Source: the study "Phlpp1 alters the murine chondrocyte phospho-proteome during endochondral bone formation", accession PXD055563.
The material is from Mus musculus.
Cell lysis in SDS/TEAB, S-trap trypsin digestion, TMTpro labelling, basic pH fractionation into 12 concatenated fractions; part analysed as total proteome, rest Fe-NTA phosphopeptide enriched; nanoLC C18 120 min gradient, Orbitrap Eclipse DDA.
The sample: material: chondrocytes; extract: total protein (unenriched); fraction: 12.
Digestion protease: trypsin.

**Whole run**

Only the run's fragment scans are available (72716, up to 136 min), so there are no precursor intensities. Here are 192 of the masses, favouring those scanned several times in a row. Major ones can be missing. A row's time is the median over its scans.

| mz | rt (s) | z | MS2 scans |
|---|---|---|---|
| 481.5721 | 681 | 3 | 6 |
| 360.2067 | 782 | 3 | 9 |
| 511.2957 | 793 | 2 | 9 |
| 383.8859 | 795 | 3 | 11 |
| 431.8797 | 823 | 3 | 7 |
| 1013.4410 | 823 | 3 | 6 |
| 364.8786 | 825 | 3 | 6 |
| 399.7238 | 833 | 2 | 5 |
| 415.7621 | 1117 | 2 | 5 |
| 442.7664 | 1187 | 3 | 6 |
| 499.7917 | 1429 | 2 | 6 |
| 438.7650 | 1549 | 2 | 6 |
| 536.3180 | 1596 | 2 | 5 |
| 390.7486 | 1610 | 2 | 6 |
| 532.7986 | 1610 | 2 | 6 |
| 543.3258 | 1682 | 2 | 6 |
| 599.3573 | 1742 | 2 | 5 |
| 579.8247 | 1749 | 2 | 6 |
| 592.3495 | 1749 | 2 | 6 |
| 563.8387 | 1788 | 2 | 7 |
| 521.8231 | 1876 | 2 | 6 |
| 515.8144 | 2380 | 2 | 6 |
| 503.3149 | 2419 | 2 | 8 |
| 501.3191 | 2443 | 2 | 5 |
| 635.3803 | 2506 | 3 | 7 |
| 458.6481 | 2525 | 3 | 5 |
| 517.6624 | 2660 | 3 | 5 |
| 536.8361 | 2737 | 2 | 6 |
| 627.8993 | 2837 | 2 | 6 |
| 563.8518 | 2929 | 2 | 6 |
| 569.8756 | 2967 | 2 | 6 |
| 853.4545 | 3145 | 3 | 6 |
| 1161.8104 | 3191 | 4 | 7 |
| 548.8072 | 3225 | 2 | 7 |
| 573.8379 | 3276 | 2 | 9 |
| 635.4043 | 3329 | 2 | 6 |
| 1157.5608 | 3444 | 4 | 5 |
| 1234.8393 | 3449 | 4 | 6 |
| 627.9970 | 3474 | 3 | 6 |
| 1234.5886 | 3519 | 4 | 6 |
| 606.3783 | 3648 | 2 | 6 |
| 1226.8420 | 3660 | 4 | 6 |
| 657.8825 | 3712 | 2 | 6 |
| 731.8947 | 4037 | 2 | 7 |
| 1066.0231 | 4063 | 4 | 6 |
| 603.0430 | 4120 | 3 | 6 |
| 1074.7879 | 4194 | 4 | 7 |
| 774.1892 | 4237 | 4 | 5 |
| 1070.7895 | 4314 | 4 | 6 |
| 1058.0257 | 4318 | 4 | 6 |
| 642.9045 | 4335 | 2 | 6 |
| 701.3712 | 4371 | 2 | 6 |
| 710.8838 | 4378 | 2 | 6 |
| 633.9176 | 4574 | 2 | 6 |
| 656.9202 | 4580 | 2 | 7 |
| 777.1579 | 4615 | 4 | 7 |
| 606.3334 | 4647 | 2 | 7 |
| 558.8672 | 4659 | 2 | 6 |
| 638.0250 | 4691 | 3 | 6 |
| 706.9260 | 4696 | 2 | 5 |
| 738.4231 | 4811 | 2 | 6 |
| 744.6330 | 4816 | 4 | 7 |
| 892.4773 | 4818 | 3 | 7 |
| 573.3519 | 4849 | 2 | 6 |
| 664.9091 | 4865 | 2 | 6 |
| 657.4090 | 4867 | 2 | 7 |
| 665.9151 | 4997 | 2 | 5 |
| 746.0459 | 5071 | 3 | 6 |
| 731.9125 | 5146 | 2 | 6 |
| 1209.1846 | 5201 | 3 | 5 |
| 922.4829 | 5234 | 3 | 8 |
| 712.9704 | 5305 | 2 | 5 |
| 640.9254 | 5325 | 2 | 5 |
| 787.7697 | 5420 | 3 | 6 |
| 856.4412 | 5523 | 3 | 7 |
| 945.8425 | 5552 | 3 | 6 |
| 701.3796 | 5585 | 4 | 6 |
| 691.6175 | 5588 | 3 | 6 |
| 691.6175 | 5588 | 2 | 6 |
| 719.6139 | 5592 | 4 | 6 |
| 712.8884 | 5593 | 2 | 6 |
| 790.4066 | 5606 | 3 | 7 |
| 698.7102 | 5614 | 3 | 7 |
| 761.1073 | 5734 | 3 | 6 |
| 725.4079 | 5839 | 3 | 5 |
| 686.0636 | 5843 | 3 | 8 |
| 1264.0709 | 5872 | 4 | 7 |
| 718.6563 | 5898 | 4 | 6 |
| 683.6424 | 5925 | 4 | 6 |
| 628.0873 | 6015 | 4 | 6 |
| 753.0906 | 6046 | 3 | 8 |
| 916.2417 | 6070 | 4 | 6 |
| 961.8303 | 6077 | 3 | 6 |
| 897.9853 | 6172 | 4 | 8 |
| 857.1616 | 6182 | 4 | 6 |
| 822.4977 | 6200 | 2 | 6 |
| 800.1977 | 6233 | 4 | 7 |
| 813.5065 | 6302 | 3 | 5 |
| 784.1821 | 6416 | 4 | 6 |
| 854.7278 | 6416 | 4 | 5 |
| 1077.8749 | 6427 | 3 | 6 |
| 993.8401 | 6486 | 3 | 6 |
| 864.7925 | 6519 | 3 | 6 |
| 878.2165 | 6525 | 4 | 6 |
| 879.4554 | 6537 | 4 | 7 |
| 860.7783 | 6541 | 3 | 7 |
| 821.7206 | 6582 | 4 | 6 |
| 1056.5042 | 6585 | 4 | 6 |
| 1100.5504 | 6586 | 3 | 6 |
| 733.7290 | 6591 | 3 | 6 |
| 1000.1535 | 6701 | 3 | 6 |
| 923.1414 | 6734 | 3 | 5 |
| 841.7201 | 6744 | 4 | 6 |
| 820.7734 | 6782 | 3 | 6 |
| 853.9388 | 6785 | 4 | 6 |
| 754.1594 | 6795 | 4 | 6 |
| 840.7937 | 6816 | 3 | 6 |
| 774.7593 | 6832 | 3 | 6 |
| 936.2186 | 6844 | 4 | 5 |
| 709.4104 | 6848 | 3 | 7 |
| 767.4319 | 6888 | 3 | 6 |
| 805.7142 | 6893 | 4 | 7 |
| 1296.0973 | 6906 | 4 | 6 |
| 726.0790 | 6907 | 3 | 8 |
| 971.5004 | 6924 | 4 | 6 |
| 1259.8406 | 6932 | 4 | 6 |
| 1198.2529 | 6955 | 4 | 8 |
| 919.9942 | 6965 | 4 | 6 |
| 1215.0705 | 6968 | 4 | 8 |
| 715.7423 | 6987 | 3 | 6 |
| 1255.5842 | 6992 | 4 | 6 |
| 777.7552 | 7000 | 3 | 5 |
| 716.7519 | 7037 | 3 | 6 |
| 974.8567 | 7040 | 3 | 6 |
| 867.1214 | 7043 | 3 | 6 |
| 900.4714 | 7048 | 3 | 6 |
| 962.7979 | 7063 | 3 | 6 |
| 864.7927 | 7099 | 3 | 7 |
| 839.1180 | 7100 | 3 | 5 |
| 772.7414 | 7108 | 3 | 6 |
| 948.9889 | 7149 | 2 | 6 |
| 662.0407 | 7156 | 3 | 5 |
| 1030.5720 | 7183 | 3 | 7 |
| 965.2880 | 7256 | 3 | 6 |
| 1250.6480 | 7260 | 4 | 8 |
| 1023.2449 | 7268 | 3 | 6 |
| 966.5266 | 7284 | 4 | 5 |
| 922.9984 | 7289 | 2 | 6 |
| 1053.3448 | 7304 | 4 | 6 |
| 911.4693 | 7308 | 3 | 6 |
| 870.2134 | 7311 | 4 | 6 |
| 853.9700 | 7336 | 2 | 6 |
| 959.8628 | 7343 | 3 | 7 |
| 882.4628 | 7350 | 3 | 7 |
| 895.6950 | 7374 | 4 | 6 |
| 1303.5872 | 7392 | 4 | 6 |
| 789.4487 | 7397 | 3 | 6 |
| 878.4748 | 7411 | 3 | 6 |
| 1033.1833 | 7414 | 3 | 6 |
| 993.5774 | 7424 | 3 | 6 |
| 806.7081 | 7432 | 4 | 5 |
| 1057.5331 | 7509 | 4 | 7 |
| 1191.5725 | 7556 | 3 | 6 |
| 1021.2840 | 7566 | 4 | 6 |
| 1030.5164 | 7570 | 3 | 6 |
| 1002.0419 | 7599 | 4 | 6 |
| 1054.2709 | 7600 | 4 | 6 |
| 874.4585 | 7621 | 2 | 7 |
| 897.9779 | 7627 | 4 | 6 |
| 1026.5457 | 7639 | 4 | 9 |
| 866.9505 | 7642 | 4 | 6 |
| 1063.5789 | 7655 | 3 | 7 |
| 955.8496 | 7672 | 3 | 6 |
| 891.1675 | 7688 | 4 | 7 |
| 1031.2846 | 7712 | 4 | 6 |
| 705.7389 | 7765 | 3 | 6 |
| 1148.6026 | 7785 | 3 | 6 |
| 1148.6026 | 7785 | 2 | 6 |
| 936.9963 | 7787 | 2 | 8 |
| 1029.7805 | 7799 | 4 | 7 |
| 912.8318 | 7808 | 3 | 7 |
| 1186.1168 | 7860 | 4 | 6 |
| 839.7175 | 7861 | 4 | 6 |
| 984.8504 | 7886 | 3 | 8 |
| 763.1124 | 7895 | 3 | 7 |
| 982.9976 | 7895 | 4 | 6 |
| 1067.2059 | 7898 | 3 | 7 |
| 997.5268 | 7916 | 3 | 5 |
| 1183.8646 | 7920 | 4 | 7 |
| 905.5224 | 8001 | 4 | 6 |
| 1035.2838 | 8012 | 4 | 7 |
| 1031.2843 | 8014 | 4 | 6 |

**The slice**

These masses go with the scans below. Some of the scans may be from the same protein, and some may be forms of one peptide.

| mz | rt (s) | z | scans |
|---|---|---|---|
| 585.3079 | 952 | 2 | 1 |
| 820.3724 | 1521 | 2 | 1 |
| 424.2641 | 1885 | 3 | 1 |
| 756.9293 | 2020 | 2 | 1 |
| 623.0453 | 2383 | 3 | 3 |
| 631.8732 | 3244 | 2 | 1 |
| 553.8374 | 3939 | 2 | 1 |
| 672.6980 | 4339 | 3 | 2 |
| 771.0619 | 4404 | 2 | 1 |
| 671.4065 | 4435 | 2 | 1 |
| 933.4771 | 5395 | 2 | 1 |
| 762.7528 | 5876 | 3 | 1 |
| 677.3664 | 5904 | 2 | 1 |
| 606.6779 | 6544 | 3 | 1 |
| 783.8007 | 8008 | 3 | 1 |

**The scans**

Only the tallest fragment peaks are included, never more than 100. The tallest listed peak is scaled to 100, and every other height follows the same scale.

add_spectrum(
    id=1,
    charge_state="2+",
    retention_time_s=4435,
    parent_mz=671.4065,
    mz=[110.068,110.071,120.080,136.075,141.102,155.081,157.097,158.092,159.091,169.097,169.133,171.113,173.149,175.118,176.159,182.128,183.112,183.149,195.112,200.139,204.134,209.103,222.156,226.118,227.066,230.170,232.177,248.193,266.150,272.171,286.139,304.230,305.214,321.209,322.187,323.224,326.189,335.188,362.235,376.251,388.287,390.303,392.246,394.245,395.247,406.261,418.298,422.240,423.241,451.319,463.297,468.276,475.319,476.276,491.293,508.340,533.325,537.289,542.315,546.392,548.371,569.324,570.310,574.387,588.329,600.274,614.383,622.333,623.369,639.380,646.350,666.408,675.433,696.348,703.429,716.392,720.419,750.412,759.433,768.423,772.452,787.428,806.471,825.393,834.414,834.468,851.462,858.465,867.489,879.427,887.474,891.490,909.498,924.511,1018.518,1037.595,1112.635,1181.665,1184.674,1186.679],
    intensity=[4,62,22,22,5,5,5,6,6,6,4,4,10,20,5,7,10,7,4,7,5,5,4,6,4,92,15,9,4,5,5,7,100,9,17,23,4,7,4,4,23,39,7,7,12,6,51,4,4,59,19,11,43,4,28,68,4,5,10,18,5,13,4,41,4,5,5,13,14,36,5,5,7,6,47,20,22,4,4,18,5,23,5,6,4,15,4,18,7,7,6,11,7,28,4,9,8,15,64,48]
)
Explained peaks:
451.319,y1
508.340,y2
639.380,y3
768.423,y4
867.489,y5
924.511,y6
418.298,b1
475.319,b2
574.387,b3
703.429,b4
834.468,b5
891.490,b6
750.412,y4-H2O
390.303,a1
546.392,a3
675.433,a4
806.471,a5
286.139,internal GVE
305.214,intact tag
Interpretation: (+304.21)-LGVEMGK(+304.21)
Certainty: very high, 99%
From: Phosphoribosyl pyrophosphate synthase-associated protein 2 (Prpsap2, Q8R574)
Likely co-fragmented peptide: (+304.21)-YTFAAHMDGTYK(+304.21)/3 at m/z 671.69, with b2 569.324, y2 614.383, b3 716.392, y4 772.452, b4 787.428, b5 858.465, y5 887.474, y6 1018.518

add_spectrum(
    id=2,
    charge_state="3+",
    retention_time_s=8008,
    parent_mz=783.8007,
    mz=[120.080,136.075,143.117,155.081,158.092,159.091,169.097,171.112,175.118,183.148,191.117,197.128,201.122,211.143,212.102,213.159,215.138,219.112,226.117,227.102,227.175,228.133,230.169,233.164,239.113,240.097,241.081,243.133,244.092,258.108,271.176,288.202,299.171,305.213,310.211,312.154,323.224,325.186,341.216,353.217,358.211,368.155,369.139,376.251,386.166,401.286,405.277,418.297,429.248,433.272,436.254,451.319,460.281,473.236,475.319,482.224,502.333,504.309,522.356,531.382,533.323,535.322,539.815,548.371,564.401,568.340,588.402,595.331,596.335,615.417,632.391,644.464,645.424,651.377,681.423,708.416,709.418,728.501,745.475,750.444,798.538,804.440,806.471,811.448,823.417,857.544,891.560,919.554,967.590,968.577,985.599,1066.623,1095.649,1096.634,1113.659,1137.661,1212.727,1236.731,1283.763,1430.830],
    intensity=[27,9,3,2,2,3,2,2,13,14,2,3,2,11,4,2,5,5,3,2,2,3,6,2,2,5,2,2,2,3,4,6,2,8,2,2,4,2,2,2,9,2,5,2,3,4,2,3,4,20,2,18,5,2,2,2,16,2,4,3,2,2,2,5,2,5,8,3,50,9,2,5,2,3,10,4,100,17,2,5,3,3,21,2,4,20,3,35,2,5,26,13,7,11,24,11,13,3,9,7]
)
Explained peaks:
175.118,y1
288.202,y2
401.286,y3
502.333,y4
615.417,y5
728.501,y6
857.544,y7
985.599,y8
1113.659,y9
1212.727,y10
1283.763,y11
1430.830,y12
433.272,b1
596.335,b2
709.418,b3
806.471,b4
919.554,b5
1066.623,b6
1137.661,b7
1236.731,b8
158.092,y1-NH3
271.176,y2-NH3
967.590,y8-H2O
968.577,y8-NH3
1095.649,y9-H2O
1096.634,y9-NH3
405.277,a1
568.340,a2
681.423,a3
891.560,a5
143.117,internal AV-CO
171.112,internal AV
183.148,internal LP-CO
191.117,internal FA-CO
197.128,internal LT-H2O
211.143,internal LP
215.138,internal LT
219.112,internal FA
227.175,internal LL
228.133,internal VQ
240.097,internal QE-H2O
243.133,internal EL
258.108,internal QE
299.171,internal AVQ
358.211,internal PIF
368.155,internal QQE-H2O
386.166,internal QQE
429.248,internal PIFA
120.080,immonium F
136.075,immonium Y
305.213,intact tag
Interpretation: (+304.21)-QYLPIFAVQQELLTIIR
Certainty: very high, 99%
From: Pre-mRNA-splicing factor ATP-dependent RNA helicase PRP16 (Dhx38, Q80X98)

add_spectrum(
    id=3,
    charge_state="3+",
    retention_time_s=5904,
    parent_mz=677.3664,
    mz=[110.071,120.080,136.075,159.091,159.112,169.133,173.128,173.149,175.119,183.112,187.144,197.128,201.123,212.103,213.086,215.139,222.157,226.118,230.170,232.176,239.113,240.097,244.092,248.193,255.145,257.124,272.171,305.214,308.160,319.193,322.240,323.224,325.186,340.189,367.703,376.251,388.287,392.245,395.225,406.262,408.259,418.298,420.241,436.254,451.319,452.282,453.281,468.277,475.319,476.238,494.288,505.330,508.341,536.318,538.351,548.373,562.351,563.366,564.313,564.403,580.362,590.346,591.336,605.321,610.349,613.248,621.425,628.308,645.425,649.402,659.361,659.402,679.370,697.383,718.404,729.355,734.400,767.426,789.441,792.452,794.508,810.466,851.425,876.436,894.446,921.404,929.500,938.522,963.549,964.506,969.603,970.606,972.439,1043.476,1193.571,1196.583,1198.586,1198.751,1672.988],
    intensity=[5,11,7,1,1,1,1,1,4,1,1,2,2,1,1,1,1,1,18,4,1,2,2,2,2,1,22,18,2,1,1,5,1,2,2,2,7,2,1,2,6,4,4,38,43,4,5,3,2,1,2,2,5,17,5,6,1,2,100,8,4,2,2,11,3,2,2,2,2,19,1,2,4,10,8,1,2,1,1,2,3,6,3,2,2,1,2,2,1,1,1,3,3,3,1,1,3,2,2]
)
Explained peaks:
175.119,y1
272.171,y2
851.425,y7
964.506,y8
452.282,b1
610.349,b3
697.383,b4
810.466,b5
938.522,b6
255.145,y2-NH3
679.370,b4-H2O
792.452,b5-H2O
120.080,immonium F
136.075,immonium Y
305.214,intact tag
Interpretation: (+304.21)-FTGSIQQLTIYSDPR
Certainty: very high, 99%
From: Collagen alpha-1(XV) chain (Col15a1, O35206)

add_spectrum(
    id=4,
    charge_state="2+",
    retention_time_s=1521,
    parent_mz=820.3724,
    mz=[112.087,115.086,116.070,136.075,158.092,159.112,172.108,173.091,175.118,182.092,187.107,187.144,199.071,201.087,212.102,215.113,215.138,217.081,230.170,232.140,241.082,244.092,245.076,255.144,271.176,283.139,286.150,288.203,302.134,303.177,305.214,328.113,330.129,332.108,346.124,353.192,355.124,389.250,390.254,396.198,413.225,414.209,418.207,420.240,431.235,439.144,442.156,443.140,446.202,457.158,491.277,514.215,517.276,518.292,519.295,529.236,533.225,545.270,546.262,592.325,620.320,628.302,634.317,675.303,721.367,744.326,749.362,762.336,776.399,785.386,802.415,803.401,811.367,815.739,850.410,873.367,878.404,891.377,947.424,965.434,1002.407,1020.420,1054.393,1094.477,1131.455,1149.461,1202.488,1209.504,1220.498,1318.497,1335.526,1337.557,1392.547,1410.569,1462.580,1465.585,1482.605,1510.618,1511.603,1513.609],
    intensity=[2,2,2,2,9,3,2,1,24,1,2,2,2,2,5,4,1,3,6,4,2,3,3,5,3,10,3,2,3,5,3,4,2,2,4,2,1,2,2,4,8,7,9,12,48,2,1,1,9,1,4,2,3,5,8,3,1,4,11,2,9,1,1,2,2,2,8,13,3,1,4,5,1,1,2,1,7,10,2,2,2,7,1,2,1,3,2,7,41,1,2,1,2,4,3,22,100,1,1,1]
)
Explained peaks:
175.118,y1
232.140,y2
303.177,y3
431.235,y4
546.262,y5
675.303,y6
762.336,y7
891.377,y8
1020.420,y9
1149.461,y10
1220.498,y11
420.240,b1
491.277,b2
620.320,b3
749.362,b4
878.404,b5
965.434,b6
1094.477,b7
1209.504,b8
1337.557,b9
158.092,y1-NH3
215.113,y2-NH3
286.150,y3-NH3
413.225,y4-H2O
414.209,y4-NH3
529.236,y5-NH3
744.326,y7-H2O
873.367,y8-H2O
1002.407,y9-H2O
1131.455,y10-H2O
1202.488,y11-H2O
947.424,b6-H2O
592.325,a3
721.367,a4
850.410,a5
811.367,p-H2O(2+)
173.091,internal AE-CO
199.071,internal ES-H2O
201.087,internal AE
217.081,internal ES
244.092,internal DQ
245.076,internal ED
328.113,internal EES-H2O
330.129,internal AEE
332.108,internal SED
346.124,internal EES
112.087,immonium R-NH3
305.214,intact tag
Interpretation: (+304.21)-DAEEESEDQAGR
Certainty: very high, 99%
From: Pre-mRNA-splicing factor ATP-dependent RNA helicase PRP16 (Dhx38, Q80X98)

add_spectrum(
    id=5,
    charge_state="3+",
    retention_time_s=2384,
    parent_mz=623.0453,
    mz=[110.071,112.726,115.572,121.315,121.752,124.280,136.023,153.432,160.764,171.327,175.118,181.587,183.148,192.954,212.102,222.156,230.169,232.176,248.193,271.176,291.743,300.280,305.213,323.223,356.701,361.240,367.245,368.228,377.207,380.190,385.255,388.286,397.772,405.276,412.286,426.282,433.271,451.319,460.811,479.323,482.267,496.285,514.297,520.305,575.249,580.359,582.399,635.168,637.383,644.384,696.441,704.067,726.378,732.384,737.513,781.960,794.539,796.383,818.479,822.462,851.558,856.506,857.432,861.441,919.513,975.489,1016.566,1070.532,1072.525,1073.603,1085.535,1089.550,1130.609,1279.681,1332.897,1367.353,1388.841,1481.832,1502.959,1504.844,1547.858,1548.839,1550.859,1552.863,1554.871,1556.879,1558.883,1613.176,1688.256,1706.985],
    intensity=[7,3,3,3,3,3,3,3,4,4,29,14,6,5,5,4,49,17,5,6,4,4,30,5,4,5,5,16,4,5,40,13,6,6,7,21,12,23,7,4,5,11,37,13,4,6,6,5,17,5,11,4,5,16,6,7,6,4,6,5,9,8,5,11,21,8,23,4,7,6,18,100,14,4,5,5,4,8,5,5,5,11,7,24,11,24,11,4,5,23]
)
Explained peaks:
451.319,y1
580.359,y2
637.383,y3
822.462,y5
919.513,y6
1016.566,y7
1130.609,y9
737.513,b1
794.539,b2
397.772,b2(2+)
851.558,b3
426.282,b3(2+)
644.384,b8(2+)
305.213,intact tag
Interpretation: (+304.21)-K(+304.21)GGPPGQGEK(+304.21)
Certainty: very high, 99%
From: Ribosome biogenesis regulatory protein homolog (Rrs1, Q9CYH6)
Likely co-fragmented peptide: (+304.21)-QSPDEPLR/2 at m/z 623.34, with y1 175.118, y3 385.255, y4 514.297, b2 520.305, y6 726.378, b4 732.384

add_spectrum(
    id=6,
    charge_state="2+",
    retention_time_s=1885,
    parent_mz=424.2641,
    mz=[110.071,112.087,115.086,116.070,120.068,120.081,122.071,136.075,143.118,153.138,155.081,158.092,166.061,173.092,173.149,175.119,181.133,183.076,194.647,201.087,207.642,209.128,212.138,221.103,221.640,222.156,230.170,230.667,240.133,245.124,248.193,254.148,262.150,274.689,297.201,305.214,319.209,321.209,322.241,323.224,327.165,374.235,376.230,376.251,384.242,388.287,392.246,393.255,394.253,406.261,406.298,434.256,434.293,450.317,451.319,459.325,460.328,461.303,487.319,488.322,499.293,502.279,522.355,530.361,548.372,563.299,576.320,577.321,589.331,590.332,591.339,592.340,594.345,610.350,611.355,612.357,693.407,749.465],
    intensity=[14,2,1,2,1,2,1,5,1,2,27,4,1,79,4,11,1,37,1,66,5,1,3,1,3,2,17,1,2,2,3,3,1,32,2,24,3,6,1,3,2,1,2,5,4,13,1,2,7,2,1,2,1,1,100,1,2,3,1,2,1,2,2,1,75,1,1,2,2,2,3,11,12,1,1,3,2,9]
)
Explained peaks: none
Interpretation: no reliable match

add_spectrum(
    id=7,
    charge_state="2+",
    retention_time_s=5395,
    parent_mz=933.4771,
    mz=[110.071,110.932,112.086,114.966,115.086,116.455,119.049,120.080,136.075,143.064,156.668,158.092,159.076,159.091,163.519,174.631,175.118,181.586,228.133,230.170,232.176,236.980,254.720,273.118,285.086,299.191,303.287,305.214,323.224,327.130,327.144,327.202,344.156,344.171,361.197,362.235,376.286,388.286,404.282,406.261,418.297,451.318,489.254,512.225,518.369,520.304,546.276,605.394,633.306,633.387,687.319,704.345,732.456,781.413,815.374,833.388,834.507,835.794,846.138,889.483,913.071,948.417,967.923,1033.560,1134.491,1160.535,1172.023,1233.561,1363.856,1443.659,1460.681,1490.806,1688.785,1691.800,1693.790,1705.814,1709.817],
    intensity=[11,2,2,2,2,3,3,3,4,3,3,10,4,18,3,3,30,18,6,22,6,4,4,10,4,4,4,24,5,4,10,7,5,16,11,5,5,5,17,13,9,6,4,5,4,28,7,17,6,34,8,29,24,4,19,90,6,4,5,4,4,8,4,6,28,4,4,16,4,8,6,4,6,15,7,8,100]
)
Explained peaks:
175.118,y1
361.197,y2
489.254,y3
546.276,y4
633.306,y5
704.345,y6
833.388,y7
948.417,y8
1134.491,y9
1233.561,y10
1460.681,y12
406.261,b1
520.304,b2
633.387,b3
732.456,b4
1033.560,b6
158.092,y1-NH3
344.171,y2-NH3
687.319,y6-NH3
815.374,y7-H2O
1443.659,y12-NH3
605.394,a3
159.076,internal AS
228.133,internal NL
273.118,internal SGQ
327.202,internal NLV
344.156,internal ASGQ
112.086,immonium R-NH3
159.091,immonium W
305.214,intact tag
Interpretation: (+304.21)-TNLVWDEASGQWR
Certainty: very high, 99%
From: Ribosome biogenesis regulatory protein homolog (Rrs1, Q9CYH6)

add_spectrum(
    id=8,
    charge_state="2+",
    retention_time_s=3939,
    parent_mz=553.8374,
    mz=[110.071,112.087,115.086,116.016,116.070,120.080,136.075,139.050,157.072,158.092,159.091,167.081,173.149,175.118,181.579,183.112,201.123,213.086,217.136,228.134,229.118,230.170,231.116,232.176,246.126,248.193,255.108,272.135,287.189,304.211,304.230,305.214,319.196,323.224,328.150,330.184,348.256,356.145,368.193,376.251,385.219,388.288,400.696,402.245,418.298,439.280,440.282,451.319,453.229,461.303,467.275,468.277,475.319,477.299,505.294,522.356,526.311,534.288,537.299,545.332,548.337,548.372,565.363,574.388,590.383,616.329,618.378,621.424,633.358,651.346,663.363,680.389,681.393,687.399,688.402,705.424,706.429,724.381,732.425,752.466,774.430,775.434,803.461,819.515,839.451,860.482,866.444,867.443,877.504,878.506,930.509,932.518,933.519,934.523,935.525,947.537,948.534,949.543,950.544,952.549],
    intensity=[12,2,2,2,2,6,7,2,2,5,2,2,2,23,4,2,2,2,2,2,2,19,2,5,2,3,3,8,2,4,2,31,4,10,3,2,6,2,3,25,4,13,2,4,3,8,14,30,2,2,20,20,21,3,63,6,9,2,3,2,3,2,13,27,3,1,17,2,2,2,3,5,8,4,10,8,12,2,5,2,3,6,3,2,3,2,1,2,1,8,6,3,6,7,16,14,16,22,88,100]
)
Explained peaks:
175.118,y1
402.245,y3
376.251,b1
475.319,b2
574.388,b3
705.424,b4
158.092,y1-NH3
272.135,y2-NH3
385.219,y3-NH3
348.256,a1
112.087,immonium R-NH3
305.214,intact tag
Interpretation: (+304.21)-AVVMLNR
Certainty: moderate, 80%
From: Tyrosine-protein phosphatase non-receptor type 2 (Ptpn2, Q06180), if the peptide is right

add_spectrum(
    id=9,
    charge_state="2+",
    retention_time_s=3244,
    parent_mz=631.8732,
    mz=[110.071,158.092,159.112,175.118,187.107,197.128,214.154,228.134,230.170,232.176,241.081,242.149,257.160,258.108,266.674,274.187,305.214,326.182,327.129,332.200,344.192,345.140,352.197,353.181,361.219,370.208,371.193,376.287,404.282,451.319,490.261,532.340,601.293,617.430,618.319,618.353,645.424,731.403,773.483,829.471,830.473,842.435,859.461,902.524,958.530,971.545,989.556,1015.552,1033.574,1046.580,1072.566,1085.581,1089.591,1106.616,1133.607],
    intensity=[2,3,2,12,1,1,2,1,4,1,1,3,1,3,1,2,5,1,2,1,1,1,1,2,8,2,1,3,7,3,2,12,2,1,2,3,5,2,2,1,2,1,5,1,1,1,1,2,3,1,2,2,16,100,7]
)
Explained peaks:
175.118,y1
274.187,y2
361.219,y3
490.261,y4
618.319,y5
731.403,y6
859.461,y7
404.282,b1
532.340,b2
645.424,b3
773.483,b4
902.524,b5
989.556,b6
158.092,y1-NH3
257.160,y2-NH3
344.192,y3-NH3
601.293,y5-NH3
842.435,y7-NH3
971.545,b6-H2O
376.287,a1
617.430,a3
327.129,internal QES-H2O
345.140,internal QES
353.181,internal IQE-H2O
370.208,internal QIQ
371.193,internal IQE
305.214,intact tag
Interpretation: (+304.21)-VQIQESVR
Certainty: very high, 99%
From: Phosphoribosyl pyrophosphate synthase-associated protein 2 (Prpsap2, Q8R574)

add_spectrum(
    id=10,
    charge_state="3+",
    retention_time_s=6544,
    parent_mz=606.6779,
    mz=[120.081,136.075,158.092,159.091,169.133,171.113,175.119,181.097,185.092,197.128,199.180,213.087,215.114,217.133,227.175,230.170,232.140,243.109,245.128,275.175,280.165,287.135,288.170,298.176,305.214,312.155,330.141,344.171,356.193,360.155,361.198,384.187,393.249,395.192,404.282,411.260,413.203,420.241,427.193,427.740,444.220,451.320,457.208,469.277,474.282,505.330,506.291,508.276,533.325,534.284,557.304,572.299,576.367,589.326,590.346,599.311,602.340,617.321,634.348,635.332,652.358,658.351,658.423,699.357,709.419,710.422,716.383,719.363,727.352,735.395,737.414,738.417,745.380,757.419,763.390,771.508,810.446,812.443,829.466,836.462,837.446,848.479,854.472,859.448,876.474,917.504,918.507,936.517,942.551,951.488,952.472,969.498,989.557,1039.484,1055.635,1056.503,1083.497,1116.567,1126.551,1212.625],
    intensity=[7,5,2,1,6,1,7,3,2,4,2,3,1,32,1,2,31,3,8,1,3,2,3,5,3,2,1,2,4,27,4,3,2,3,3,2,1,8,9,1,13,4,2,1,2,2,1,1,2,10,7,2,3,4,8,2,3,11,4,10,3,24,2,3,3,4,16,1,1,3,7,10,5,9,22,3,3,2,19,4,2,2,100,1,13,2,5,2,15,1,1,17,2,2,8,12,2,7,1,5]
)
Explained peaks:
175.119,y1
361.198,y2
474.282,y3
602.340,y4
716.383,y5
829.466,y6
942.551,y7
1055.635,y8
420.241,b1
534.284,b2
635.332,b3
763.390,b4
876.474,b5
989.557,b6
158.092,y1-NH3
344.171,y2-NH3
699.357,y5-NH3
812.443,y6-NH3
617.321,b3-H2O
745.380,b4-H2O
859.448,b5-NH3
506.291,a2
735.395,a4
848.479,a5
356.193,internal INQ
469.277,internal LINQ
159.091,immonium W
305.214,intact tag
Interpretation: (+304.21)-DNTQLLINQLWR
Certainty: very high, 99%
From: Ribosome biogenesis regulatory protein homolog (Rrs1, Q9CYH6)

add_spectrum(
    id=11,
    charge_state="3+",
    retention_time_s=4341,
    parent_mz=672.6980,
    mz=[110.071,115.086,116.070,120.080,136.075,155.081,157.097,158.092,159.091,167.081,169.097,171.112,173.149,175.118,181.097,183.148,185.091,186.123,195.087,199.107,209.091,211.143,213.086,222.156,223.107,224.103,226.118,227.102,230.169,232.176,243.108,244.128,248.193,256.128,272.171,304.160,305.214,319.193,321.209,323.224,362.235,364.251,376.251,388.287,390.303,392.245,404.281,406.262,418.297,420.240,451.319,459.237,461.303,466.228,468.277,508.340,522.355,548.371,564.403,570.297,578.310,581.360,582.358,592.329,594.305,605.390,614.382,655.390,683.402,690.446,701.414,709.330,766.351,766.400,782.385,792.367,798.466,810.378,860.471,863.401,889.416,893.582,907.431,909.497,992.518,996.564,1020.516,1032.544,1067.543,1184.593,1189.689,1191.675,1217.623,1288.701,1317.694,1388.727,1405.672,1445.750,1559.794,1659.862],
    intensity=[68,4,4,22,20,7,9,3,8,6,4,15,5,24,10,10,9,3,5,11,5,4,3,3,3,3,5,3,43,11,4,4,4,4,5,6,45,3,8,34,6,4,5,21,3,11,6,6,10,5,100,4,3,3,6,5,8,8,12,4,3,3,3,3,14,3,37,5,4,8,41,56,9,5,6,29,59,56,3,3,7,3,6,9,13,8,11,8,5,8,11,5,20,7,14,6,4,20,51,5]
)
Explained peaks:
451.319,y1
614.382,y2
701.414,y3
798.466,y4
996.564,y6
392.245,b1
594.305,b3
709.330,b4
810.378,b5
907.431,b6
1020.516,b7
683.402,y3-H2O
792.367,b5-H2O
889.416,b6-H2O
364.251,a1
782.385,a5
992.518,a7
136.075,immonium Y
305.214,intact tag
Interpretation: (+304.21)-SSDDTPLPTPSYK(+304.21)
Certainty: very high, 99%
From: Pre-mRNA-splicing factor ATP-dependent RNA helicase PRP16 (Dhx38, Q80X98)

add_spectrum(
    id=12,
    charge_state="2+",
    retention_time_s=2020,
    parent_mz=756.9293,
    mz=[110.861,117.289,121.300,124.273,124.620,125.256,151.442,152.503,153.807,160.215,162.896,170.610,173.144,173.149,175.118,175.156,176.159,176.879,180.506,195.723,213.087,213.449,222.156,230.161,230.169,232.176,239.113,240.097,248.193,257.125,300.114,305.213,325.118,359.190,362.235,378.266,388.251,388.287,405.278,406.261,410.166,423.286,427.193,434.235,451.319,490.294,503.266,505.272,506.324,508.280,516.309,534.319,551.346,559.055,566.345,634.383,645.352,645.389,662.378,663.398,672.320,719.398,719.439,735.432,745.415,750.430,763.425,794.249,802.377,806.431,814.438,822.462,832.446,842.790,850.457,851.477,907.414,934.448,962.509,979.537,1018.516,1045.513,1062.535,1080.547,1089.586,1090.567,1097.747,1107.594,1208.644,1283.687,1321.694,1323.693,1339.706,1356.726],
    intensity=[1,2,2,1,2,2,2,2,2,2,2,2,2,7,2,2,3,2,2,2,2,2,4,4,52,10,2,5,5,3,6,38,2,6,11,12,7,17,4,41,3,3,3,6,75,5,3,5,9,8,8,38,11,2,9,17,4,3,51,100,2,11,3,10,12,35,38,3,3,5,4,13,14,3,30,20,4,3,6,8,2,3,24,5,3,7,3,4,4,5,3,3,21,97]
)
Explained peaks:
451.319,y1
566.345,y2
663.398,y3
750.430,y4
851.477,y5
979.537,y6
1107.594,y7
406.261,b1
534.319,b2
662.378,b3
763.425,b4
850.457,b5
1062.535,b7
645.389,y3-H2O
962.509,y6-NH3
1089.586,y7-H2O
1090.567,y7-NH3
516.309,b2-H2O
645.352,b3-NH3
745.415,b4-H2O
832.446,b5-H2O
1045.513,b7-NH3
378.266,a1
506.324,a2
634.383,a3
735.432,a4
822.462,a5
213.087,internal PD
257.125,internal QQ
305.213,intact tag
Interpretation: (+304.21)-TQQTSPDK(+304.21)
Certainty: very high, 99%
From: N-alpha-acetyltransferase 15, NatA auxiliary subunit (Naa15, Q80UM3)

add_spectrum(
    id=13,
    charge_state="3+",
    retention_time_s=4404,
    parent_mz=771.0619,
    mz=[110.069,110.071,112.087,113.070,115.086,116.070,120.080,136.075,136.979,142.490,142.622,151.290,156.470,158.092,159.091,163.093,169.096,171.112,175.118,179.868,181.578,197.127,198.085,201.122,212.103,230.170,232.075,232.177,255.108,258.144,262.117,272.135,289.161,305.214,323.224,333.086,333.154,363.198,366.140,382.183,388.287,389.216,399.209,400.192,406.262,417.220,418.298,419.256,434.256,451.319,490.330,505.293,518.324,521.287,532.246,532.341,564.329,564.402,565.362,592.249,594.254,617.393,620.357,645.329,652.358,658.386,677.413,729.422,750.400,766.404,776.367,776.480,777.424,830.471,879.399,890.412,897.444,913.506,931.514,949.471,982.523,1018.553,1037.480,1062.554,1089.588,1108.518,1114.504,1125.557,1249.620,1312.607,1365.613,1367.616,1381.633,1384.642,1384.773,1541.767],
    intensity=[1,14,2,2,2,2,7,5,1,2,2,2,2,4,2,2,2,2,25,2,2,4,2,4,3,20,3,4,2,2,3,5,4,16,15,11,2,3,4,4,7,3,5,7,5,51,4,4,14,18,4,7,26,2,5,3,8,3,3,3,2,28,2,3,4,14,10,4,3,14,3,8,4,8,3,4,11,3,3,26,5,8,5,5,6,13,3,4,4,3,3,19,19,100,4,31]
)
Explained peaks:
175.118,y1
363.198,y3
658.386,y6
729.422,y7
830.471,y8
931.514,y9
1018.553,y10
1089.588,y11
1249.620,y12
419.256,b2
518.324,b3
617.393,b4
777.424,b5
949.471,b7
1062.554,b8
158.092,y1-NH3
913.506,y9-H2O
490.330,a3
333.086,internal C(+57.02)GD
112.087,immonium R-NH3
305.214,intact tag
Interpretation: (+304.21)-GGVVC(+57.02)GDLC(+57.02)ASTTAPVVSTR
Certainty: very high, 99%
Likely co-fragmented peptide: (+304.21)-EAFNMIDQNR/2 at m/z 771.39, with y2 289.161, y3 417.220, b2 505.293, y4 532.246, y5 645.329, b3 652.358, b4 766.404, y6 776.367, y7 890.412, b5 897.444, y8 1037.480, y9 1108.518, b7 1125.557

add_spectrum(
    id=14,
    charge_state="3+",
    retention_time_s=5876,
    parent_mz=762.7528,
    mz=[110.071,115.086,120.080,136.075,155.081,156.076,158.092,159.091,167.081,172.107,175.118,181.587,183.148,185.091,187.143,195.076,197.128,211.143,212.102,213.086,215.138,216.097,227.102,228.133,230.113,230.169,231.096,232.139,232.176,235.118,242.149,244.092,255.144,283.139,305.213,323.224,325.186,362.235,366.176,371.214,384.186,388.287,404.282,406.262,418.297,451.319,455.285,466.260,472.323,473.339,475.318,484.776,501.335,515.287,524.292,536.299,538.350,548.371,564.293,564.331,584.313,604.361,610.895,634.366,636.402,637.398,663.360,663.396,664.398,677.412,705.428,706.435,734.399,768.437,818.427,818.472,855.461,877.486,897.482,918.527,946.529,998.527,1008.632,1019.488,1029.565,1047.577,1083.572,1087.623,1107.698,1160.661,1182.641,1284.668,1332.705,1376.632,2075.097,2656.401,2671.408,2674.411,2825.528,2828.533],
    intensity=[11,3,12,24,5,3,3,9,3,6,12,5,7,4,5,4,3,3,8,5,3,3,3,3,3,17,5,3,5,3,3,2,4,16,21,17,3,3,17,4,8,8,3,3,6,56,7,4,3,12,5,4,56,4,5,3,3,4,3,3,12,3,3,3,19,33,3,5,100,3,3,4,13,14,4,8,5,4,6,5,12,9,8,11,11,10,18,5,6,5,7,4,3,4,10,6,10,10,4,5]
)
Explained peaks:
451.319,y1
637.398,y2
768.437,y3
897.482,y4
998.527,y5
501.335,b2
664.398,b3
818.472,b5
946.529,b6
1047.577,b7
1160.661,b8
1029.565,b7-H2O
473.339,a2
636.402,a3
155.081,internal PG
187.143,internal TL-CO
197.128,internal TL-H2O
212.102,internal QT-H2O
213.086,internal TE-H2O
215.138,internal TL
230.113,internal QT
231.096,internal TE
242.149,internal LQ
283.139,internal PGQ
384.186,internal PGQT
136.075,immonium Y
159.091,immonium W
305.213,intact tag
Interpretation: (+304.21)-PVYPGQTLQTEMWK(+304.21)
Certainty: very high, 99%
From: Peroxisomal multifunctional enzyme type 2 (Hsd17b4, P51660)

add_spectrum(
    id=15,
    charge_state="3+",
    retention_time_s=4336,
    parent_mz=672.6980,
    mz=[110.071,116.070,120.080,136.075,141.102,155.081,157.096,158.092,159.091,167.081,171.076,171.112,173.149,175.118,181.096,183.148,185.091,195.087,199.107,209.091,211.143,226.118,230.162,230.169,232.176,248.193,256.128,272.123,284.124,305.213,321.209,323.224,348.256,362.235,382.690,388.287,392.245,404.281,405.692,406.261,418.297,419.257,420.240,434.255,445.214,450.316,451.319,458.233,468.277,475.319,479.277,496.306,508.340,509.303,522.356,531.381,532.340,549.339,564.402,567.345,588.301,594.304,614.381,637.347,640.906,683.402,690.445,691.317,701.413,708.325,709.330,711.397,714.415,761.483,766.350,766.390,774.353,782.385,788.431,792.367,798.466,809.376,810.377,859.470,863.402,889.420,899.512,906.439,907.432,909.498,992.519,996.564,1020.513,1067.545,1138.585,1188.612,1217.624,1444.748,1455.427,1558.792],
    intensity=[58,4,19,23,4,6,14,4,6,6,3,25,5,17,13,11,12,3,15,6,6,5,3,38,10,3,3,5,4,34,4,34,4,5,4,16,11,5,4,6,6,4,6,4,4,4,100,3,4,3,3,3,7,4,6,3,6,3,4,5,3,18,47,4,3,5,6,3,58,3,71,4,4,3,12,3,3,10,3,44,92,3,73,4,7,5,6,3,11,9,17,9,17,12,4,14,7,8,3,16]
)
The same precursor as scan 11 and at about the same time. Recurring here: scan 11's b5, b6, b7, y1, y2, y3, y4 and y6.
Explained peaks:
451.319,y1
614.381,y2
701.413,y3
798.466,y4
899.512,y5
996.564,y6
392.245,b1
479.277,b2
594.304,b3
709.330,b4
810.377,b5
907.432,b6
1020.513,b7
683.402,y3-H2O
691.317,b4-H2O
792.367,b5-H2O
889.420,b6-H2O
782.385,a5
992.519,a7
157.096,internal PS-CO
167.081,internal PS-H2O
171.112,internal TP-CO
181.096,internal TP-H2O
183.148,internal PL-CO
185.091,internal PS
199.107,internal TP
211.143,internal PL
136.075,immonium Y
305.213,intact tag
Interpretation: (+304.21)-SSDDTPLPTPSYK(+304.21)
Certainty: very high, 99%
From: Pre-mRNA-splicing factor ATP-dependent RNA helicase PRP16 (Dhx38, Q80X98)

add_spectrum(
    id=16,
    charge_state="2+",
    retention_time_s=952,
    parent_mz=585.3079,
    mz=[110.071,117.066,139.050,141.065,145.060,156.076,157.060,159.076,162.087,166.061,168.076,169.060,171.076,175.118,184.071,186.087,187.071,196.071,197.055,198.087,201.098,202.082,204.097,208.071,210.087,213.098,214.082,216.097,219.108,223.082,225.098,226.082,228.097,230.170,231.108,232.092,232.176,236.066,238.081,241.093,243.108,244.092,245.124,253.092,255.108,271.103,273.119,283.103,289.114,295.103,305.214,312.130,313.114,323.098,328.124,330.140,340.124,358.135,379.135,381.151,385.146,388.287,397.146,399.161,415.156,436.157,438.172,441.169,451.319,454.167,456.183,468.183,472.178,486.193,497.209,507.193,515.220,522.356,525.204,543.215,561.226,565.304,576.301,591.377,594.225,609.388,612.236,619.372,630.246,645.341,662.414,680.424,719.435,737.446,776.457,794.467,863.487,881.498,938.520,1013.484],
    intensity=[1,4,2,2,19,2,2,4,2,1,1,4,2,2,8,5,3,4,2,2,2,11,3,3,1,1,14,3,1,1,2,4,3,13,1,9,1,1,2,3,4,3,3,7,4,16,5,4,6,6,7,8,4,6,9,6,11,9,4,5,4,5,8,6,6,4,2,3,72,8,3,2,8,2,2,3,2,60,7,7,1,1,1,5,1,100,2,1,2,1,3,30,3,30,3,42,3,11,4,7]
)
Explained peaks:
451.319,y1
522.356,y2
609.388,y3
680.424,y4
737.446,y5
794.467,y6
881.498,y7
938.520,y8
145.060,b2
232.092,b3
289.114,b4
561.226,b8
591.377,y3-H2O
662.414,y4-H2O
719.435,y5-H2O
776.457,y6-H2O
863.487,y7-H2O
214.082,b3-H2O
271.103,b4-H2O
358.135,b5-H2O
415.156,b6-H2O
472.178,b7-H2O
543.215,b8-H2O
630.246,b9-H2O
117.066,a2
204.097,a3
576.301,p-H2O(2+)
141.065,internal AS-H2O
159.076,internal AS
184.071,internal GSG-H2O
186.087,internal GGA
198.087,internal GAS-H2O
202.082,internal GSG
216.097,internal GAS
273.119,internal SGGA
305.214,intact tag
Interpretation: SGSGSGGASAK(+304.21)
Certainty: very high, 99%
From: Serine/threonine-protein kinase WNK1 (Wnk1, P83741)

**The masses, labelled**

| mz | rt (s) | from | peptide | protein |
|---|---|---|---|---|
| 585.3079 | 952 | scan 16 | SGSGSGGASAK(+304.21) | Wnk1 |
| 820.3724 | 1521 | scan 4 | (+304.21)-DAEEESEDQAGR | Dhx38 |
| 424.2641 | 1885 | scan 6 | unlabelled | - |
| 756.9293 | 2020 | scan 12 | (+304.21)-TQQTSPDK(+304.21) | Naa15 |
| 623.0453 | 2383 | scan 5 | (+304.21)-K(+304.21)GGPPGQGEK(+304.21) | Rrs1 |
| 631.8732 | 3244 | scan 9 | (+304.21)-VQIQESVR | Prpsap2 |
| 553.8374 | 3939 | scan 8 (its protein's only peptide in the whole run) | (+304.21)-AVVMLNR (uncertain) | Ptpn2, if the peptide is right (rests on one peptide) |
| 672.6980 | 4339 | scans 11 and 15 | (+304.21)-SSDDTPLPTPSYK(+304.21) | Dhx38 |
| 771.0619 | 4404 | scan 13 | (+304.21)-GGVVC(+57.02)GDLC(+57.02)ASTTAPVVSTR | - |
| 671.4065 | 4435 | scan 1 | (+304.21)-LGVEMGK(+304.21) | Prpsap2 |
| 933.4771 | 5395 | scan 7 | (+304.21)-TNLVWDEASGQWR | Rrs1 |
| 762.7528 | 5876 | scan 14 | (+304.21)-PVYPGQTLQTEMWK(+304.21) | Hsd17b4 |
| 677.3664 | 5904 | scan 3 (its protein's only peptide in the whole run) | (+304.21)-FTGSIQQLTIYSDPR | Col15a1 (rests on one peptide) |
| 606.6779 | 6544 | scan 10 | (+304.21)-DNTQLLINQLWR | Rrs1 |
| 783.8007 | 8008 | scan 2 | (+304.21)-QYLPIFAVQQELLTIIR | Dhx38 |

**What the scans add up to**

- Scans 1 and 9: 2 peptides of Phosphoribosyl pyrophosphate synthase-associated protein 2 (Prpsap2, Q8R574). These scans cover residues 42-48 and 61-68 of its 369 residues.
- Scans 2, 4, 11 and 15: 3 peptides of Pre-mRNA-splicing factor ATP-dependent RNA helicase PRP16 (Dhx38, Q80X98). These scans cover residues 91-102, 262-274 and 531-547 of its 1228 residues.
- Scans 5, 7 and 10: 3 peptides of Ribosome biogenesis regulatory protein homolog (Rrs1, Q9CYH6). These scans cover residues 67-78, 129-141 and 324-333 of its 365 residues.